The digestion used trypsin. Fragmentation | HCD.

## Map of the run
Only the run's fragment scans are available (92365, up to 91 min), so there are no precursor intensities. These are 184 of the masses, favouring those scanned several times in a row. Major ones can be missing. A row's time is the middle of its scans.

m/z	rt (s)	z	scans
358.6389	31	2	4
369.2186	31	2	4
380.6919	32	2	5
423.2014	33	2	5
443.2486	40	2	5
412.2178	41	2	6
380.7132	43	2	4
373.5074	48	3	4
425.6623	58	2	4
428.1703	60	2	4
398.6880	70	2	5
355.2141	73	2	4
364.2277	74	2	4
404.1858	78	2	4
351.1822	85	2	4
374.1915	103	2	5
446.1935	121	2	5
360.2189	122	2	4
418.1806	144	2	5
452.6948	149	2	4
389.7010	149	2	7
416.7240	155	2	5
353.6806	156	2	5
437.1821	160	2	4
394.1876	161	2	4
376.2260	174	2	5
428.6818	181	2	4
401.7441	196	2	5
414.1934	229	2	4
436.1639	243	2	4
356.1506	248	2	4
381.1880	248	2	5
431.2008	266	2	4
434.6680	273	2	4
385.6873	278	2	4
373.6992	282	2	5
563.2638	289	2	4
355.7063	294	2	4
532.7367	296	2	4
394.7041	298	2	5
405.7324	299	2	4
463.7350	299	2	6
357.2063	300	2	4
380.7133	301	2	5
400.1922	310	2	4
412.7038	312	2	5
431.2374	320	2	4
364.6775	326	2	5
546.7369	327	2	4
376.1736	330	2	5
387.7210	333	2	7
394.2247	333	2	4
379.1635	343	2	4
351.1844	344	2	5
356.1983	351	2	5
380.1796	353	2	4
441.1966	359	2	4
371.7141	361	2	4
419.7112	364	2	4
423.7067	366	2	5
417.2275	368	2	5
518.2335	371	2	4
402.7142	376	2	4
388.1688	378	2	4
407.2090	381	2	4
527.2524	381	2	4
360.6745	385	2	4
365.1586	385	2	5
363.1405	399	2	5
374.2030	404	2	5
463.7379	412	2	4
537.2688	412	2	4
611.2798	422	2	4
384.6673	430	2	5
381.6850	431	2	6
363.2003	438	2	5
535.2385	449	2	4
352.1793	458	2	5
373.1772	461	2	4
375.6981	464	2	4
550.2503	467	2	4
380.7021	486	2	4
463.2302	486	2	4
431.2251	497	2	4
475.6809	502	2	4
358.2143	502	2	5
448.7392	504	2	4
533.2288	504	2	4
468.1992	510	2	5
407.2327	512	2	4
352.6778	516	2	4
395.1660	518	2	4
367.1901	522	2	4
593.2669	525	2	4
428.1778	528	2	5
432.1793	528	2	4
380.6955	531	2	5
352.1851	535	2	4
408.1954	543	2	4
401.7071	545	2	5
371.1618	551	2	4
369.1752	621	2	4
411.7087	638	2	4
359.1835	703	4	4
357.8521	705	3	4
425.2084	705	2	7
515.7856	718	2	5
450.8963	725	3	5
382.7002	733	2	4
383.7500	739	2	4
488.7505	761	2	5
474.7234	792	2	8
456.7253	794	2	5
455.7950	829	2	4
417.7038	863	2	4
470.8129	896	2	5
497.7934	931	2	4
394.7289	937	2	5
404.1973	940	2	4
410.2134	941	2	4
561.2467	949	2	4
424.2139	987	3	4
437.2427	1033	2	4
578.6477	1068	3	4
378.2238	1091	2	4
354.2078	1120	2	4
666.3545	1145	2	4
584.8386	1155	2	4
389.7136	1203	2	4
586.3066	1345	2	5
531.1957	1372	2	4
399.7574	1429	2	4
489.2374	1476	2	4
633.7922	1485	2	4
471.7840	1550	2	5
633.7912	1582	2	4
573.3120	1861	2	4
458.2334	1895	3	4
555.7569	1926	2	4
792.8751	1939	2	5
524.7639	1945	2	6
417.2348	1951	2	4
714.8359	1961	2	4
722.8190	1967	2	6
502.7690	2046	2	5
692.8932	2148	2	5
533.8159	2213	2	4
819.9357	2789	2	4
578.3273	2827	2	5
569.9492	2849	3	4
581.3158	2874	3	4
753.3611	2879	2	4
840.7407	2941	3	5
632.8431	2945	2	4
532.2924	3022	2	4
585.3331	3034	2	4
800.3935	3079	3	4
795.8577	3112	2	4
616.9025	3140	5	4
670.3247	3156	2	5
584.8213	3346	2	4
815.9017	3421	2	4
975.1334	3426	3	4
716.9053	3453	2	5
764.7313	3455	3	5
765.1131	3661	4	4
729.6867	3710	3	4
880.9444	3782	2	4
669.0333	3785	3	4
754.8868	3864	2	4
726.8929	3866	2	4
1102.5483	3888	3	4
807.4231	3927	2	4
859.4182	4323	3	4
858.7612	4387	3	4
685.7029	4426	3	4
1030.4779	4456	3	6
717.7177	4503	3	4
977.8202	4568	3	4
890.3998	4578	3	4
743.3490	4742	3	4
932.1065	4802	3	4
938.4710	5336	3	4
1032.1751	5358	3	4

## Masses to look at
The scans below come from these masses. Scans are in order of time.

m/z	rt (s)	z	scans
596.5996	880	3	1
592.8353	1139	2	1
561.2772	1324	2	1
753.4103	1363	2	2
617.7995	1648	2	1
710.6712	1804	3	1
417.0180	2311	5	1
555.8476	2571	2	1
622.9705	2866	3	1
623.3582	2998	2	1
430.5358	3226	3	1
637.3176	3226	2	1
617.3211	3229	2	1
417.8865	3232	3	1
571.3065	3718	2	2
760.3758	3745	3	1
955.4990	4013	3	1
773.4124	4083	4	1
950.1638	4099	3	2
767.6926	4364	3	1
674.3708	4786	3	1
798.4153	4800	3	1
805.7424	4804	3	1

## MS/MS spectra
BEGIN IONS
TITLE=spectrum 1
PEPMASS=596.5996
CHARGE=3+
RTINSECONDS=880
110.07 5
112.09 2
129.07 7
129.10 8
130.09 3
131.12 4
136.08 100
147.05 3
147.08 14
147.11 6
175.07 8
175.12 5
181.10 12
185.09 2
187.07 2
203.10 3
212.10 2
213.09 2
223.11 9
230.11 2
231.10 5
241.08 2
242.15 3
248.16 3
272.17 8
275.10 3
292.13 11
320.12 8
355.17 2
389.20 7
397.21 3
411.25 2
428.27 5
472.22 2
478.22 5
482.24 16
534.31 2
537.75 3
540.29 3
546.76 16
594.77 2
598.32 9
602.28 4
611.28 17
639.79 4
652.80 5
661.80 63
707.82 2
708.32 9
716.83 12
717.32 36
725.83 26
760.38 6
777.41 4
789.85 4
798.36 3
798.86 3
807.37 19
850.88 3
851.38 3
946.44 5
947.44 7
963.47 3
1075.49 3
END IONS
What it could be: {"SSYQTEEGEGYERPR": "very strong, 99%"}
Fragment matches: 136.08 = Y immonium, 661.80 = y11²⁺, 717.32 = y12-NH3²⁺, 725.83 = y12²⁺, 807.37 = y13²⁺, 611.28 = y10²⁺, 482.24 = y8²⁺, 546.76 = y9²⁺, 147.08 = a2, 716.83 = y12-H2O²⁺, 292.13 = internal-YQ, 272.17 = y2, 175.07 = b2, 320.12 = b3-H2O, 389.20 = y6²⁺, 760.38 = y6-NH3, 175.12 = y1, 946.44 = y8-NH3, 428.27 = y3, 652.80 = y11-H2O²⁺, 231.10 = internal-TE, 602.28 = y10-H2O²⁺, 777.41 = y6, 203.10 = internal-TE-CO, 1075.49 = y9-NH3, 540.29 = y4-NH3, 851.38 = y14²⁺ M+1, 537.75 = y9-H2O²⁺, 798.86 = y13-NH3²⁺, 963.47 = y8, 850.88 = y14²⁺, 798.36 = y13-H2O²⁺, 213.09 = internal-TE-H2O, 112.09 = R-NH3 immonium, 187.07 = internal-EG, 230.11 = internal-QT, 411.25 = y3-NH3, 212.10 = internal-QT-H2O

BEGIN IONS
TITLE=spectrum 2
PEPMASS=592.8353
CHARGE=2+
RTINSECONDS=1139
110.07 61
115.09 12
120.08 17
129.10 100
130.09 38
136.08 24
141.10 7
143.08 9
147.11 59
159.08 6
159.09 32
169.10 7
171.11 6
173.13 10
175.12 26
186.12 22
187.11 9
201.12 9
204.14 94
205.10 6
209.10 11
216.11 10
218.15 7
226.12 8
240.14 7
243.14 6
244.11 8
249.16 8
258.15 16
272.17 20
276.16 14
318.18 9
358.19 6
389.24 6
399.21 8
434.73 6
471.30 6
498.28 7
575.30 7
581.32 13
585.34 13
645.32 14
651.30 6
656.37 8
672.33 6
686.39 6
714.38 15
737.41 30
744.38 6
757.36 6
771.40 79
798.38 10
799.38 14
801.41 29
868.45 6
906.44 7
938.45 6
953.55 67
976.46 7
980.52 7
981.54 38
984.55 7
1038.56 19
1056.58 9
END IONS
What it could be: {"VTIRDEGPIGK": "very strong, 99%"}
Fragment matches: 129.10 = y1-H2O, 204.14 = y2, 771.40 = b7, 953.55 = a9, 147.11 = y1, 981.54 = b9, 130.09 = y1-NH3, 186.12 = y2-H2O, 1038.56 = b10, 714.38 = b6, 585.34 = b5, 173.13 = a2, 201.12 = b2, 187.11 = y2-NH3, 984.55 = y9, 471.30 = y5, 434.73 = b8²⁺, 868.45 = b8, 358.19 = y7²⁺, 686.39 = a6

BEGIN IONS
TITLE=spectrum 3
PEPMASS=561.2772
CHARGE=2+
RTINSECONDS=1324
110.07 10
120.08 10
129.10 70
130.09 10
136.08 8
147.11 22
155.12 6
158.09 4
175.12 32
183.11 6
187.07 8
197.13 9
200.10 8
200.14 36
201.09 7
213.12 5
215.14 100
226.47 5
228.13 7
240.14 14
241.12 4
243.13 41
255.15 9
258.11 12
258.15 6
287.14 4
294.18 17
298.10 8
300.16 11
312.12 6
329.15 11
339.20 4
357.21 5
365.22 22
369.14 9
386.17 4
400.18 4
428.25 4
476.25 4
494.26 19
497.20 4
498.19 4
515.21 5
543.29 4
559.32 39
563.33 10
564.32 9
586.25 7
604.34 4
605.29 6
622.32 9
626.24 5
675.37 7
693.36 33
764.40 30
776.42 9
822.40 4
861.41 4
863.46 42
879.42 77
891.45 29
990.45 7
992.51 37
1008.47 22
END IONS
What it could be: {"LEGEAQEAFK": "very strong, 99%"}
Fragment matches: 215.14 = a2, 879.42 = y8, 129.10 = y1-H2O, 243.13 = b2, 693.36 = y6, 147.11 = y1, 1008.47 = y9, 365.22 = y3, 494.26 = y4, 294.18 = y2, 258.11 = internal-QE, 300.16 = b3, 329.15 = internal-EAQ, 120.08 = F immonium, 130.09 = y1-NH3, 622.32 = y5, 200.10 = internal-AQ, 187.07 = internal-EG, 990.45 = y9-H2O, 201.09 = internal-EA, 605.29 = y5-NH3, 400.18 = internal-AQEA, 386.17 = internal-GEAQ, 822.40 = y7, 476.25 = y4-H2O, 861.41 = y8-H2O

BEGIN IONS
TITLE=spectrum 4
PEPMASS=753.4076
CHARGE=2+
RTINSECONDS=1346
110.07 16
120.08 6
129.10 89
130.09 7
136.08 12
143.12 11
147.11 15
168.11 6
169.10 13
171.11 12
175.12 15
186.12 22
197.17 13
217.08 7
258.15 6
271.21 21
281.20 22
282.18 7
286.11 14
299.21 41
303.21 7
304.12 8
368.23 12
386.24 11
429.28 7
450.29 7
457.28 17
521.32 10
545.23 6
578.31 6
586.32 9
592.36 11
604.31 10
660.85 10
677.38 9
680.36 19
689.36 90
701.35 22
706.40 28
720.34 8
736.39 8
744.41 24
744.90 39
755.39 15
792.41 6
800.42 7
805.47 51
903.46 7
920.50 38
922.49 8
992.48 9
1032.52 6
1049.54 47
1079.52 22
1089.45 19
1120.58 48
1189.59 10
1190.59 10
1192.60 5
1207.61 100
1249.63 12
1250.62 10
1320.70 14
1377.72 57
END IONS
What it could be: {"KGISAEDVNAAFRK": "weak, 50%", "KGLSAEDVNAAFRK": "weak, 50%"}
Fragment matches, assuming the first: 1207.61 = y11, 689.36 = y13²⁺, 129.10 = y1-H2O, 1377.72 = y13, 805.47 = y7, 1120.58 = y10, 1049.54 = y9, 299.21 = b3, 744.90 = prec-NH3²⁺, 920.50 = y8, 706.40 = y6, 744.41 = prec-H2O²⁺, 186.12 = b2, 701.35 = b7, 281.20 = b3-H2O, 271.21 = a3, 680.36 = b13²⁺, 457.28 = b5, 147.11 = y1, 1320.70 = y12, 169.10 = b2-NH3, 171.11 = internal-GI, 368.23 = b4-H2O, 386.24 = b4, 592.36 = y5, 143.12 = internal-GI-CO, 1190.59 = y11-NH3, 521.32 = y4, 660.85 = y12²⁺, 1189.59 = y11-H2O, 604.31 = y11²⁺, 586.32 = b6, 303.21 = y2, 450.29 = y3, 800.42 = b8, 429.28 = a5, 130.09 = y1-NH3, 282.18 = b3-NH3, 168.11 = b2-H2O, 258.15 = internal-GIS, 120.08 = F immonium, 1032.52 = y9-NH3

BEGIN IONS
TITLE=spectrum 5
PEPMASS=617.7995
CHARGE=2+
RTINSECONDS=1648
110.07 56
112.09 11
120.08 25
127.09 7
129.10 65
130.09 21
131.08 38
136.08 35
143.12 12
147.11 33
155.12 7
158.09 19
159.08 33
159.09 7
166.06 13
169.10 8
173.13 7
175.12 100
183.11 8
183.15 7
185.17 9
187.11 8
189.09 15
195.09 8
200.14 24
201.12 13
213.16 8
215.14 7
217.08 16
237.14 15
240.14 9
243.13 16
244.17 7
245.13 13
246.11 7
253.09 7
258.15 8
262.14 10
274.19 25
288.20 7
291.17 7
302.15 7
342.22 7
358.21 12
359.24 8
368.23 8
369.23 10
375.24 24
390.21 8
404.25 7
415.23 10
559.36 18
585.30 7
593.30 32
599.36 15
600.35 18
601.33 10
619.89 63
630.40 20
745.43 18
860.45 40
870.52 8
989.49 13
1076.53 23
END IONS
What it could be: {"SASEDDASIALR": "very strong, 99%"}
Fragment matches: 175.12 = y1, 860.45 = y8, 131.08 = a2, 159.08 = b2, 1076.53 = y10, 630.40 = y6, 158.09 = y1-NH3, 559.36 = y5, 745.43 = y7, 989.49 = y9, 112.09 = R-NH3 immonium, 359.24 = y3, 246.11 = b3, 288.20 = y2, 342.22 = y3-NH3

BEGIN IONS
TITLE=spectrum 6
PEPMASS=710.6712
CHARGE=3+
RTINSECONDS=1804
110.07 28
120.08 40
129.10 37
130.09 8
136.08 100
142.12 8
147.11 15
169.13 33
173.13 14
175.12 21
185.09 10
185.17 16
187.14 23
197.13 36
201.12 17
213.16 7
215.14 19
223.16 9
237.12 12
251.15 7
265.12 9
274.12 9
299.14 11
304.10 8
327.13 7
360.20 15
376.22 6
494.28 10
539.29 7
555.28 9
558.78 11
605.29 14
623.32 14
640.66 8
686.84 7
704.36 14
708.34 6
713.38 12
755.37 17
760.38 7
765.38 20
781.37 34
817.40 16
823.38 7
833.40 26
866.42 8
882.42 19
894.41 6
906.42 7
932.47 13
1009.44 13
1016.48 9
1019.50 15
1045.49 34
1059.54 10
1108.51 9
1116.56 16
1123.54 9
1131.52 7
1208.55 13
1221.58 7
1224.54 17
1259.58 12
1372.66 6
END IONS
What it could be: {"GSFETVHIQDAQGHEFATR": "very strong, 99%"}
Fragment matches: 120.08 = F immonium, 110.07 = H immonium, 175.12 = y1, 755.37 = y13²⁺, 817.40 = y7, 623.32 = y5, 1259.58 = y11, 494.28 = y4, 274.12 = b3-H2O, 686.84 = y12²⁺, 760.38 = y6, 1131.52 = y10, 1372.66 = y12
Probably co-isolated: MGDPSVEVTEEAR/2 at m/z 710.32, with 304.10 = b3, 605.29 = y5, 704.36 = y6, 833.40 = y7, 932.47 = y8, 1019.50 = y9, 1116.56 = y10

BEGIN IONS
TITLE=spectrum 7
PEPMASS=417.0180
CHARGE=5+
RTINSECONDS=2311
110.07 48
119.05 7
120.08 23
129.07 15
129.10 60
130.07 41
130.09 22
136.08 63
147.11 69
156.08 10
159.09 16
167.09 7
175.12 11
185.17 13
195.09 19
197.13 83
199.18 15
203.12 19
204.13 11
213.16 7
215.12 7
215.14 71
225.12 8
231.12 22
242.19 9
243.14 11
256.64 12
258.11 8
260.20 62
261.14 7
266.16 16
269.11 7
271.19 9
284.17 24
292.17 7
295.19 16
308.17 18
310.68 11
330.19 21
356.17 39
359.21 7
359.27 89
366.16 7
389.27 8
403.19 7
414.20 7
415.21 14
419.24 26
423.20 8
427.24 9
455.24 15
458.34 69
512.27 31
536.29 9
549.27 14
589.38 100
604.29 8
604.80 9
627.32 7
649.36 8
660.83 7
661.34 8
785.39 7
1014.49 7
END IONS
What it could be: {"YKQEVLLGHLDWSPMHK": "very strong, 99%"}
Fragment matches: 147.11 = y1, 136.08 = Y immonium, 129.10 = y1-H2O, 110.07 = H immonium, 512.27 = y4, 284.17 = y2, 130.09 = y1-NH3, 308.17 = internal-LGH, 266.16 = y2-H2O, 159.09 = W immonium, 549.27 = b4, 415.21 = y3, 256.64 = y4²⁺, 604.80 = y10²⁺ M+1, 423.20 = internal-GHLD, 604.29 = y10²⁺, 661.34 = y11²⁺ M+1, 366.16 = internal-PMH, 292.17 = b2, 403.19 = y10³⁺, 785.39 = y6, 660.83 = y11²⁺

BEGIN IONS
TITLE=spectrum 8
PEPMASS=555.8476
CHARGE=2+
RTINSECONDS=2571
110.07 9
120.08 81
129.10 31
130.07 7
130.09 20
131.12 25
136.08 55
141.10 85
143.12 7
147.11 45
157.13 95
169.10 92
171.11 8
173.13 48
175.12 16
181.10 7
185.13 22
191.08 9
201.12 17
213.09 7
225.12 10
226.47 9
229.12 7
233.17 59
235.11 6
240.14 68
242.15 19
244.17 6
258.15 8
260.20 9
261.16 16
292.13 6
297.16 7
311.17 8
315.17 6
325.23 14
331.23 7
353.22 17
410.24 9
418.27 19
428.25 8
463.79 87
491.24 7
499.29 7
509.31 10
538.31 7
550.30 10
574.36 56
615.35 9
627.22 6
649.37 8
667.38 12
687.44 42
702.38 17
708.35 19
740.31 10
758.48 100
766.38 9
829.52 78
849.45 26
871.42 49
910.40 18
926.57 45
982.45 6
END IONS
What it could be: {"AIPAALGVSAIK": "very strong, 99%"}
Fragment matches: 758.48 = y8, 157.13 = a2, 463.79 = y10²⁺, 829.52 = y9, 240.14 = internal-PAA, 574.36 = y6, 926.57 = y10, 147.11 = y1, 687.44 = y7, 129.10 = y1-H2O, 185.13 = b2, 130.09 = y1-NH3, 418.27 = y4, 242.15 = internal-ALG, 353.22 = b4, 325.23 = a4, 509.31 = internal-PAALGV, 410.24 = internal-PAALG, 260.20 = y2, 258.15 = internal-VSA, 331.23 = y3, 315.17 = internal-GVSA

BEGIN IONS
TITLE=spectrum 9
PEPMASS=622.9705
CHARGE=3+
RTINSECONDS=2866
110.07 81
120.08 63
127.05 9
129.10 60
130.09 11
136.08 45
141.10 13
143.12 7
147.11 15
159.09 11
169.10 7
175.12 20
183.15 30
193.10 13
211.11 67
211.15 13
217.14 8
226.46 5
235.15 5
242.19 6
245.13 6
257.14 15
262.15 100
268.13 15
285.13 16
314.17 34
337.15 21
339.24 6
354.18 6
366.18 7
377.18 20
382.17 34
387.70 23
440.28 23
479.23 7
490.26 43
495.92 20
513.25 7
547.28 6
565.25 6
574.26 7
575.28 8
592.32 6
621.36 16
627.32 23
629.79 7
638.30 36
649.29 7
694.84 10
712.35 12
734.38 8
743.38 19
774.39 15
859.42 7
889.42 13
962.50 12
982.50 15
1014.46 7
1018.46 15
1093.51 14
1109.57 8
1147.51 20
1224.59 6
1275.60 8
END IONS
What it could be: {"IGGYSGAAVWGSSPSIDSR": "weak, 45%"}
Fragment matches: 262.15 = y2, 136.08 = Y immonium, 490.26 = y4, 377.18 = y3, 175.12 = y1, 743.38 = y7-H2O, 159.09 = W immonium, 143.12 = a2, 245.13 = y2-NH3

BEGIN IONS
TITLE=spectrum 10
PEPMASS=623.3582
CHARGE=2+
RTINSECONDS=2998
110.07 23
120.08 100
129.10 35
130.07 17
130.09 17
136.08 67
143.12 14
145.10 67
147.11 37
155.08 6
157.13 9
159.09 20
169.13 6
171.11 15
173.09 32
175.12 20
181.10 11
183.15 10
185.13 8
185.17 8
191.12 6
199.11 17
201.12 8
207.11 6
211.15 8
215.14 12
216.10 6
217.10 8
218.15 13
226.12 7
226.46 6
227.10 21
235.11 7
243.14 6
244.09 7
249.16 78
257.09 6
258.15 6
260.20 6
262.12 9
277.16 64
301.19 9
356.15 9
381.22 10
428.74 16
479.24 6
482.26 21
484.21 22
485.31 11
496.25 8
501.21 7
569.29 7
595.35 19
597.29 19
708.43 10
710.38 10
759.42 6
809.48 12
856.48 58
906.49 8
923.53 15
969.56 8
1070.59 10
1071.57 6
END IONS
What it could be: {"IYIPEEQILK": "very strong, 99%"}
Fragment matches: 249.16 = a2, 136.08 = Y immonium, 277.16 = b2, 856.48 = y7, 147.11 = y1, 129.10 = y1-H2O, 484.21 = internal-PEEQ, 597.29 = internal-PEEQI, 130.09 = y1-NH3, 428.74 = y7²⁺, 710.38 = internal-PEEQIL, 356.15 = internal-PEE, 969.56 = y8, 759.42 = y6, 260.20 = y2
Probably co-isolated: TAFNTLLTYAK/2 at m/z 621.84, with 173.09 = b2, 218.15 = y2, 381.22 = y3, 482.26 = y4, 595.35 = y5, 708.43 = y6, 809.48 = y7, 923.53 = y8, 1070.59 = y9

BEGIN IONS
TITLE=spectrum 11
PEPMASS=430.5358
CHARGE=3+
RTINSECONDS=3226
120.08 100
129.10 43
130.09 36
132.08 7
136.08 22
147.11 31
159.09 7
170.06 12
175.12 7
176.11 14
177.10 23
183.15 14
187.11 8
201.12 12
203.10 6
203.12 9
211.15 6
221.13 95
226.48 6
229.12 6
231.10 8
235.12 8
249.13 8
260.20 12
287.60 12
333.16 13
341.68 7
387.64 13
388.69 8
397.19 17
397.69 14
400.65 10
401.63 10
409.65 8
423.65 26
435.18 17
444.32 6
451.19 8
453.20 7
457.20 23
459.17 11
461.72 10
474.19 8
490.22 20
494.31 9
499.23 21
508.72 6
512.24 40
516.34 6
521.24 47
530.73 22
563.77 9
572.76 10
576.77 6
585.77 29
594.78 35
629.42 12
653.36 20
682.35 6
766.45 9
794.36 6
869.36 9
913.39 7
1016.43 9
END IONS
What it could be: {"TFTEEAEALLK + a calcium ion in place of two protons (+37.947 Da) (site open)": "strong, 90%"}
Fragment matches: 120.08 = F immonium, 221.13 = a2, 521.24 = y9²⁺, 129.10 = y1-H2O, 512.24 = y9-H2O²⁺, 130.09 = y1-NH3, 594.78 = y10²⁺, 147.11 = y1, 585.77 = y10-H2O²⁺, 397.19 = y7-H2O²⁺, 397.69 = y7-NH3²⁺, 333.16 = y6-NH3²⁺, 260.20 = y2, 461.72 = y8-H2O²⁺, 231.10 = internal-TE, 249.13 = b2, 341.68 = y6²⁺, 794.36 = y7-NH3, 203.10 = internal-TE-CO, 444.32 = y4, 682.35 = y6

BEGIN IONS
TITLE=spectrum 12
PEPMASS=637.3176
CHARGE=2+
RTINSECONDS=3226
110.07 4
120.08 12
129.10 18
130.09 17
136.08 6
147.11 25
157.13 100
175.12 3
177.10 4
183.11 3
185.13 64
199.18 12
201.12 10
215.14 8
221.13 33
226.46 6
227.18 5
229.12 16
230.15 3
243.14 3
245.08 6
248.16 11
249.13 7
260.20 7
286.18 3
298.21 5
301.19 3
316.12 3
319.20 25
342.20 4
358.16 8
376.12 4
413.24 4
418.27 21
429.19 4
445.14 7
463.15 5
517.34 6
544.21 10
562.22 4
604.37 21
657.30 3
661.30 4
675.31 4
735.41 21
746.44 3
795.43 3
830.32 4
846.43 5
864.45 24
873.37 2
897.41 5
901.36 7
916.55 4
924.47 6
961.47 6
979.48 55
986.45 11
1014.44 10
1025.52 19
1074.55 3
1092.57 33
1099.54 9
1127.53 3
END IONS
Relative to scan 11, the neutral mass is about 15.96 Da lighter. Recurring here: scan 11's b2, y1 and y2.
What it could be: {"TFTEEAEALLK plus a sodium ion in place of a proton (+21.982 Da), site not determined": "strong, 90%"}
Fragment matches: 221.13 = a2, 147.11 = y1, 1025.52 = y9, 129.10 = y1-H2O, 130.09 = y1-NH3, 120.08 = F immonium, 986.45 = a9, 1014.44 = b9, 1099.54 = a10, 249.13 = b2, 901.36 = b8, 260.20 = y2, 924.47 = y8, 830.32 = b7, 795.43 = y7, 1127.53 = b10, 873.37 = a8

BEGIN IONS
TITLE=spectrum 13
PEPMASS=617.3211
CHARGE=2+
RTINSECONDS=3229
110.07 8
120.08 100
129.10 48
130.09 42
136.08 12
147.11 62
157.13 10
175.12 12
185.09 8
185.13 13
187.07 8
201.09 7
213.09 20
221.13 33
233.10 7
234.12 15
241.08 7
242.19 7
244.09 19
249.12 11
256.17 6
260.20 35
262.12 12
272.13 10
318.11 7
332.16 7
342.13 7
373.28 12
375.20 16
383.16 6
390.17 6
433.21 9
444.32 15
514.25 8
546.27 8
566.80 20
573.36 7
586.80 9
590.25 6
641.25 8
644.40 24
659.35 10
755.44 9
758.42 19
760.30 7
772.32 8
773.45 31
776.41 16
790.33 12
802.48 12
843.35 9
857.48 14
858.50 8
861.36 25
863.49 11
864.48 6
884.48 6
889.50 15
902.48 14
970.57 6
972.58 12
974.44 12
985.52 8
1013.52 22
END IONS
Against scan 12, this peptide measures about 39.99 Da lighter. Recurring here: scan 12's b2, y1 and y2. Moved by the same mass: scan 12's b7 to 790.33, b8 to 861.36, b9 to 974.44, y9 to 985.52.
What it could be: {"TFT(-h2o)EEAEALLK": "strong, 85%"}
Fragment matches: 120.08 = F immonium, 147.11 = y1, 129.10 = y1-H2O, 130.09 = y1-NH3, 260.20 = y2, 221.13 = a2, 773.45 = y7, 861.36 = b8, 644.40 = y6, 213.09 = internal-T(-h2o)E, 566.80 = y10²⁺, 444.32 = y4, 902.48 = y8, 185.13 = internal-AL, 373.28 = y3, 974.44 = b9, 790.33 = b7, 249.12 = b2, 272.13 = internal-AEA, 157.13 = internal-AL-CO, 843.35 = b8-H2O, 772.32 = b7-H2O, 185.09 = internal-T(-h2o)E-CO, 985.52 = y9, 332.16 = b3, 573.36 = y5, 242.19 = y2-H2O, 342.13 = internal-T(-h2o)EE, 201.09 = internal-EA, 884.48 = y8-H2O, 590.25 = b5

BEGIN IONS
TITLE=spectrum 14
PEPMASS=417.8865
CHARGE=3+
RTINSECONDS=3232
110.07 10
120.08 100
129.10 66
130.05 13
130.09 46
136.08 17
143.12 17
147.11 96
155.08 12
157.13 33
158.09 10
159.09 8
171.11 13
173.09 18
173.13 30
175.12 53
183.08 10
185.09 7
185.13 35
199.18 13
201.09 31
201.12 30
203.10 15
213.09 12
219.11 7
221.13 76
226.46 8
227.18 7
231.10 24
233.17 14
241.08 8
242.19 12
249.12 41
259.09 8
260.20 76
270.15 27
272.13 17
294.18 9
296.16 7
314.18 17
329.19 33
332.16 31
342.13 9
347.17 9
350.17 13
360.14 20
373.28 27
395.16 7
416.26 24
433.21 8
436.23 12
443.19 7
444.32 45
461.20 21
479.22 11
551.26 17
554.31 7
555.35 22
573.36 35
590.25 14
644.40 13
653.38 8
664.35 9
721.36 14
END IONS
Relative to scan 13, this peptide measures about 18.01 Da heavier. Shared peaks include that scan's b2, y1, y2, y3, y4, y5 and y6. Moved by the same mass: that scan's b3 to 350.17.
What it could be: {"TFTEEAEALLK": "very strong, 99%"}
Fragment matches: 120.08 = F immonium, 147.11 = y1, 221.13 = a2, 260.20 = y2, 129.10 = y1-H2O, 130.09 = y1-NH3, 444.32 = y4, 249.12 = b2, 185.13 = internal-AL, 573.36 = y5, 157.13 = internal-AL-CO, 201.09 = internal-EA, 332.16 = b3-H2O, 373.28 = y3, 555.35 = y5-H2O, 461.20 = b4-H2O, 360.14 = internal-TEE, 173.09 = internal-EA-CO, 272.13 = internal-AEA, 590.25 = b5-H2O, 644.40 = y6, 199.18 = internal-LL-CO, 350.17 = b3, 242.19 = y2-H2O, 479.22 = b4, 183.08 = internal-EA-H2O, 342.13 = internal-TEE-H2O, 259.09 = internal-EE, 241.08 = internal-EE-H2O, 227.18 = internal-LL

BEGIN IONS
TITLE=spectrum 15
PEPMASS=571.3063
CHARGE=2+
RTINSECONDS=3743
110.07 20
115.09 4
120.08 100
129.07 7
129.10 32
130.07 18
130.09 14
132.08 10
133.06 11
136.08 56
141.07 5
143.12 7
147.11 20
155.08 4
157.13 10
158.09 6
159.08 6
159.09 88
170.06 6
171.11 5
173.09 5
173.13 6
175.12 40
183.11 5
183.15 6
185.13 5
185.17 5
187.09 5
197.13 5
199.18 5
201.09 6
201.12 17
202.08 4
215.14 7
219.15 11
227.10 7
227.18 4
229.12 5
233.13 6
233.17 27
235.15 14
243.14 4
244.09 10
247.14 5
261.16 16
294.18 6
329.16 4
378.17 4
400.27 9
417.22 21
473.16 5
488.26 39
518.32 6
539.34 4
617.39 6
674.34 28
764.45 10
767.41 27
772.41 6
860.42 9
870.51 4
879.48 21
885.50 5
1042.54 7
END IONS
What it could be: {"VYDFVVMLR": "very strong, 99%"}
Fragment matches: 120.08 = F immonium, 136.08 = Y immonium, 175.12 = y1, 879.48 = y7, 235.15 = a2, 764.45 = y6, 1042.54 = y8, 158.09 = y1-NH3, 518.32 = y4, 617.39 = y5, 378.17 = b3

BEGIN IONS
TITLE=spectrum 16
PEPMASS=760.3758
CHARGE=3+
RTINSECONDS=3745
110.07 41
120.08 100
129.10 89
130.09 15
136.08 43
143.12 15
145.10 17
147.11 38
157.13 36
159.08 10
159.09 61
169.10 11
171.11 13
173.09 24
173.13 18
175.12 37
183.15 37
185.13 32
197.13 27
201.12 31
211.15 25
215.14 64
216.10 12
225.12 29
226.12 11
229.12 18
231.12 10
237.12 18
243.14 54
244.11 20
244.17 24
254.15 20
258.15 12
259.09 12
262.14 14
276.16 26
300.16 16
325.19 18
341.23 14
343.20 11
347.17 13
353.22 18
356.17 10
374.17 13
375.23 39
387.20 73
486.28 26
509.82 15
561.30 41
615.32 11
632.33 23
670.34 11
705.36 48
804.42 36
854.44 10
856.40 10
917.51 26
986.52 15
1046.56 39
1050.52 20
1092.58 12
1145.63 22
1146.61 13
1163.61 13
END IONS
What it could be: {"AIASISAGNDESIGTM(ox)IADAIDK": "strong, 90%"}
Fragment matches: 129.10 = y1-H2O, 375.23 = y3, 147.11 = y1, 157.13 = a2, 185.13 = b2, 632.33 = y6, 1050.52 = y10, 325.19 = b4-H2O, 986.52 = y10-CH4SO, 130.09 = y1-NH3, 262.14 = y2, 1163.61 = y11, 343.20 = b4
Probably co-isolated: ELMVELVSTVENR/2 at m/z 759.90, with 175.12 = y1, 243.14 = b2, 705.36 = y6, 804.42 = y7, 917.51 = y8, 1046.56 = y9, 1145.63 = y10

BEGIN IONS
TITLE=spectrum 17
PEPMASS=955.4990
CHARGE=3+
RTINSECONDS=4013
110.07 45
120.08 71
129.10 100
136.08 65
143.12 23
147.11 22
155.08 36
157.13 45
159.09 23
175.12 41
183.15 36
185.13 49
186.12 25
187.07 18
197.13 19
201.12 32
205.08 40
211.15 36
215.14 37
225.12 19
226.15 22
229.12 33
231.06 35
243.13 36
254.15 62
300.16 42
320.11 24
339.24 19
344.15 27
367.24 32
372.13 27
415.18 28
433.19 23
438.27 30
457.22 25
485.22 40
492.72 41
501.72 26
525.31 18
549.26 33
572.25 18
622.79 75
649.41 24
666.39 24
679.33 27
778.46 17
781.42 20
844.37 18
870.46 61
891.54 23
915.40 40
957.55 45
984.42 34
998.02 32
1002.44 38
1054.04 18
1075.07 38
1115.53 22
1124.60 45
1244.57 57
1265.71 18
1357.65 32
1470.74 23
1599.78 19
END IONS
What it could be: {"M(ox)SHISTGGGASLELLEGKPLPGVLALDDA": "very strong, 99%"}
Fragment matches: 622.79 = b13²⁺, 254.15 = internal-PGV, 870.46 = y9, 1244.57 = b13, 185.13 = internal-LA, 110.07 = H immonium, 157.13 = internal-LA-CO, 1124.60 = b23²⁺, 300.16 = internal-LEG, 492.72 = b11-H2O²⁺, 485.22 = b4, 915.40 = b10, 205.08 = y2, 1002.44 = b11, 1075.07 = b22²⁺, 215.14 = internal-LE-CO, 211.15 = internal-PL, 243.13 = internal-LE, 155.08 = internal-PG, 183.15 = internal-PL-CO, 231.06 = internal-DD, 984.42 = b11-H2O, 549.26 = b12-H2O²⁺, 229.12 = internal-LD, 998.02 = b20²⁺, 201.12 = internal-IS, 1357.65 = b14, 367.24 = internal-LPGV, 438.27 = internal-PGVLA, 415.18 = y4-H2O, 372.13 = b3, 679.33 = b14²⁺, 344.15 = internal-LDD, 501.72 = b11²⁺, 457.22 = a4, 186.12 = internal-GK, 320.11 = y3, 1470.74 = b15, 433.19 = y4, 1115.53 = b12, 226.15 = internal-KP, 225.12 = internal-LE-H2O, 1599.78 = b16, 572.25 = b5, 187.07 = y2-H2O, 1265.71 = y13, 844.37 = b9

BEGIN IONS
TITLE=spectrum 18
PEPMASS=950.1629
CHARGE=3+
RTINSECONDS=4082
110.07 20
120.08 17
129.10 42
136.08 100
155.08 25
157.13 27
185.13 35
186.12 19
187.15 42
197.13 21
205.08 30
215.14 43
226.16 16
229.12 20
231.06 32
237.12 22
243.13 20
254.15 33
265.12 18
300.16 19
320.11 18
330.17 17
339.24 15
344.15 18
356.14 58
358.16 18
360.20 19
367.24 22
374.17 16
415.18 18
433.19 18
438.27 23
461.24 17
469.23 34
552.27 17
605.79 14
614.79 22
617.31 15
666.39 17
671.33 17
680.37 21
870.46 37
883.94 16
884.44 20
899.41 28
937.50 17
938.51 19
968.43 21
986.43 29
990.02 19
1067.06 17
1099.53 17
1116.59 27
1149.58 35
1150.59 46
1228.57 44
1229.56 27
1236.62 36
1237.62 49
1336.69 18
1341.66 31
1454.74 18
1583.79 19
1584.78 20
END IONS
Compared with scan 17, the neutral mass is about 16.01 Da lighter. The peaks in common include that scan's y2, y3, y4 and y9. Moved by the same mass, divided by the ion's charge: scan 17's b10 to 899.41, b11 to 986.43, b12 to 1099.53, b13 to 1228.57, b13²⁺ to 614.79.
What it could be: {"MSHISTGGGASLELLEGKPLPGVLALDDA": "very strong, 99%"}
Fragment matches: 356.14 = b3, 1228.57 = b13, 870.46 = y9, 469.23 = b4, 254.15 = internal-PGV, 1341.66 = b14, 205.08 = y2, 986.43 = b11, 899.41 = b10, 1116.59 = b23²⁺, 438.27 = internal-PGVLA, 614.79 = b13²⁺, 367.24 = internal-LPGV, 968.43 = b11-H2O, 1584.78 = b16 M+1, 110.07 = H immonium, 990.02 = b20²⁺, 300.16 = internal-LEG, 1583.79 = b16, 344.15 = internal-LDD, 1454.74 = b15, 415.18 = y4-H2O, 433.19 = y4, 320.11 = y3, 1067.06 = b22²⁺, 330.17 = internal-SLE, 1099.53 = b12, 671.33 = b14²⁺, 339.24 = internal-KPL, 617.31 = y6, 605.79 = b13-H2O²⁺

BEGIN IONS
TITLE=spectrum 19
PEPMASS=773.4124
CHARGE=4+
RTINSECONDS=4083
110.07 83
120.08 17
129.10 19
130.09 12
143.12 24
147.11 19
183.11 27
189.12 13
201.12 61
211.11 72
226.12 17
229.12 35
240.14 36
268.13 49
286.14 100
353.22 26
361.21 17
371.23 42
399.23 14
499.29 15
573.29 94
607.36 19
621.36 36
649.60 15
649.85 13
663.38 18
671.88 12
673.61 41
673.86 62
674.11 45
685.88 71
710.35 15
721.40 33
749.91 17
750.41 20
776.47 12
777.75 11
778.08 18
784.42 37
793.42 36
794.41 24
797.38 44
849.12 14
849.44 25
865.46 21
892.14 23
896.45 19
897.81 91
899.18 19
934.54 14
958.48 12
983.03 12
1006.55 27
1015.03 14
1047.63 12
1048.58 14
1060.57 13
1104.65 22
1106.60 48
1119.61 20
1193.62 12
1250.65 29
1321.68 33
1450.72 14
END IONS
What it could be: {"EVGLPPGALNILTGLGHEAGSPLVSHPDVDK at M+1": "strong, 95%"}
Fragment matches: 286.14 = b3, 573.29 = y5, 897.81 = y27³⁺, 110.07 = H immonium, 211.11 = b2-H2O, 201.12 = a2, 268.13 = b3-H2O, 1106.60 = y10, 797.38 = y7, 371.23 = a4, 229.12 = b2, 1321.68 = y13, 721.40 = b8, 1250.65 = y12, 865.46 = y26³⁺, 129.10 = y1-H2O, 896.45 = y8, 147.11 = y1, 226.12 = internal-PGA, 361.21 = y3, 710.35 = y6, 399.23 = b4, 1450.72 = y14, 1015.03 = y20²⁺, 130.09 = y1-NH3, 1193.62 = y11, 958.48 = y19²⁺

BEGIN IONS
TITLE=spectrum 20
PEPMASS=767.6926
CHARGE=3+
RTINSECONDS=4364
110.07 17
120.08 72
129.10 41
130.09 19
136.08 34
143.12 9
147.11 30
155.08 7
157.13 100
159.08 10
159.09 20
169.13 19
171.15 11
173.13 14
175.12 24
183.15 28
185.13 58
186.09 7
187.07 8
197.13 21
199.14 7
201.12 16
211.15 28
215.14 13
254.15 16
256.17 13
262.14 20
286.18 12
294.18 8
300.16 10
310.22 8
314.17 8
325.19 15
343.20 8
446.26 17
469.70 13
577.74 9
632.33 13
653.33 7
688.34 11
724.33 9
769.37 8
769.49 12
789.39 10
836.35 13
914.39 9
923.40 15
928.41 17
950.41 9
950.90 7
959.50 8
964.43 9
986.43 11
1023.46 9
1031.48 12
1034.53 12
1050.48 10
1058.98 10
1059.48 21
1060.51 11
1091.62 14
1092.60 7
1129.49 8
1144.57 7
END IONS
What it could be: {"AIASISAGNDESIGTMIADAIDK and a calcium ion in place of two protons (+37.947 Da), position not fixed by the fragments": "weak, 40%"}
Fragment matches: 157.13 = a2, 185.13 = b2, 129.10 = y1-H2O, 147.11 = y1, 1059.48 = y21²⁺ M+1, 262.14 = y2, 130.09 = y1-NH3, 446.26 = y4, 325.19 = b4-H2O, 923.40 = y18²⁺, 256.17 = b3, 632.33 = y6, 1034.53 = y10, 1050.48 = y21-NH3²⁺, 300.16 = internal-IAD, 1058.98 = y21²⁺, 914.39 = y18-H2O²⁺, 1023.46 = y20²⁺, 343.20 = b4, 959.50 = y9-H2O

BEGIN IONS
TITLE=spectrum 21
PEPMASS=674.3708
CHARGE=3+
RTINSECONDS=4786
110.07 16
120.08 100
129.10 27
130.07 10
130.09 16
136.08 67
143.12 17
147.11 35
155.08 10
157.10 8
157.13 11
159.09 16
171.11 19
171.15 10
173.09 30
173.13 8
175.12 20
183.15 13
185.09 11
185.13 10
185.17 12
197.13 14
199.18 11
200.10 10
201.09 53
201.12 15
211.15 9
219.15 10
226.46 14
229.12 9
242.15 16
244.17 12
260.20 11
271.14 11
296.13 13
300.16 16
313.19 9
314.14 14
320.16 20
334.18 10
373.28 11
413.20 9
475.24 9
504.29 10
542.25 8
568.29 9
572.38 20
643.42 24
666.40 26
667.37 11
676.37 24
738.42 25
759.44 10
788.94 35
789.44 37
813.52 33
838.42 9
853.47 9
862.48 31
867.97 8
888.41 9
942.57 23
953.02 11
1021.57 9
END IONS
What it could be: {"VGYIAYPSEVEGLAAQLLK": "very strong, 99%"}
Fragment matches: 136.08 = Y immonium, 147.11 = y1, 813.52 = y8, 129.10 = a2, 643.42 = y6, 942.57 = y9, 572.38 = y5, 320.16 = b3, 242.15 = internal-GLA, 130.09 = y1-NH3, 300.16 = internal-EGL, 314.14 = internal-PSE, 296.13 = internal-PSE-H2O, 260.20 = y2, 953.02 = y18-NH3²⁺, 373.28 = y3, 271.14 = internal-AAQ, 334.18 = internal-GYI, 504.29 = b5, 313.19 = internal-AQL, 413.20 = internal-PSEV, 157.10 = b2, 542.25 = internal-PSEVE

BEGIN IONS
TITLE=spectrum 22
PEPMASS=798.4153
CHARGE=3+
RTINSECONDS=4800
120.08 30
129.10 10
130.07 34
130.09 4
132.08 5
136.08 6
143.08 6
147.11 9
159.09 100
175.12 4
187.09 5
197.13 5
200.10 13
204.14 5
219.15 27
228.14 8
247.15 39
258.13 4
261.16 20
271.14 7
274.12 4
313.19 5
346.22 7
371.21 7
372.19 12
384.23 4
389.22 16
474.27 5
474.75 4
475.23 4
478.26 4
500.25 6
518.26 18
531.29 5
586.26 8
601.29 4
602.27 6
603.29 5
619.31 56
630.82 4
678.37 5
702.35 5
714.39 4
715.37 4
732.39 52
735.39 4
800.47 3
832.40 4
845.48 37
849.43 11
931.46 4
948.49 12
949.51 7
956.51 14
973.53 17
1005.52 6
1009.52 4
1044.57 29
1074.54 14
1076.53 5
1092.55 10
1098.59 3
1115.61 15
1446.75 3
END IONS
What it could be: {"FVVQGFGNVGSWAAQLITEQGGK": "very strong, 99%"}
Fragment matches: 159.09 = W immonium, 619.31 = y6, 732.39 = y7, 247.15 = b2, 845.48 = y8, 120.08 = F immonium, 1044.57 = y10, 219.15 = a2, 261.16 = y3, 518.26 = y5, 973.53 = y9, 389.22 = y4, 1115.61 = y11, 1074.54 = b11-H2O, 956.51 = y9-NH3, 200.10 = internal-AQ, 948.49 = b9, 372.19 = y4-NH3, 849.43 = b8, 1092.55 = b11, 129.10 = y1-H2O, 147.11 = y1, 228.14 = internal-VQ, 371.21 = y4-H2O, 346.22 = b3, 271.14 = internal-GNV, 500.25 = y5-H2O, 1005.52 = b10, 143.08 = internal-AA, 678.37 = b6, 204.14 = y2, 313.19 = internal-AQL, 474.27 = b4, 531.29 = b5, 258.13 = internal-WA, 478.26 = y9-H2O²⁺, 714.39 = y7-H2O, 715.37 = y7-NH3, 832.40 = b8-NH3, 130.09 = y1-NH3, 274.12 = internal-SW, 735.39 = b7, 384.23 = internal-VVQG, 1098.59 = y11-NH3

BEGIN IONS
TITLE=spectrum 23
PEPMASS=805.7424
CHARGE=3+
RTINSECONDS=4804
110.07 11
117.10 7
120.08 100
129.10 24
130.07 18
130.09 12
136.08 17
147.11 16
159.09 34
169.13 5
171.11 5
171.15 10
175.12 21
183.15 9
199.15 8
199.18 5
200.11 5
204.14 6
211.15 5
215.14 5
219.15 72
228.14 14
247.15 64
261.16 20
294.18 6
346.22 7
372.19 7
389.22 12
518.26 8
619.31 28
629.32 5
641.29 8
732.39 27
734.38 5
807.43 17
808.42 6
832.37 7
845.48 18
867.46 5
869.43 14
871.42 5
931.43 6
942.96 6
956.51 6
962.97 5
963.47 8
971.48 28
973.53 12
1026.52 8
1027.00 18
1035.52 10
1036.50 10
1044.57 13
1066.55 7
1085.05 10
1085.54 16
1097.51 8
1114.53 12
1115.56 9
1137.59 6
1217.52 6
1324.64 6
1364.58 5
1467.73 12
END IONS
What it could be: no peptide assigned

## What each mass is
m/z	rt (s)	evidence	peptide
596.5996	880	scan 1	SSYQTEEGEGYERPR
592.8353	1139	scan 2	VTIRDEGPIGK
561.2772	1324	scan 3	LEGEAQEAFK
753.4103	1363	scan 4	KGISAEDVNAAFRK (I or L uncertain)
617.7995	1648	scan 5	SASEDDASIALR
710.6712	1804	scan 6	GSFETVHIQDAQGHEFATR
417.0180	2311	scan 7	YKQEVLLGHLDWSPMHK
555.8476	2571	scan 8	AIPAALGVSAIK
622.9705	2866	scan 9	IGGYSGAAVWGSSPSIDSR (only a guess)
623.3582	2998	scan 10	IYIPEEQILK
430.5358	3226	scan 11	TFTEEAEALLK with a calcium ion in place of two protons (+37.947 Da) (unlocalised)
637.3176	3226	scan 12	TFTEEAEALLK, carrying a sodium ion in place of a proton (+21.982 Da) at an undetermined site
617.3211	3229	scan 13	TFT(-h2o)EEAEALLK
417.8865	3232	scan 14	TFTEEAEALLK
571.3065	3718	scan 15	VYDFVVMLR
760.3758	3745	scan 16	AIASISAGNDESIGTM(ox)IADAIDK
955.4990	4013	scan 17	M(ox)SHISTGGGASLELLEGKPLPGVLALDDA
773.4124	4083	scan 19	EVGLPPGALNILTGLGHEAGSPLVSHPDVDK at M+1
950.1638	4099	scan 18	MSHISTGGGASLELLEGKPLPGVLALDDA
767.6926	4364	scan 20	AIASISAGNDESIGTMIADAIDK + a calcium ion in place of two protons (+37.947 Da) (site open) (only a guess)
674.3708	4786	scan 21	VGYIAYPSEVEGLAAQLLK
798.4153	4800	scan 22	FVVQGFGNVGSWAAQLITEQGGK
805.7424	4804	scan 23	unassigned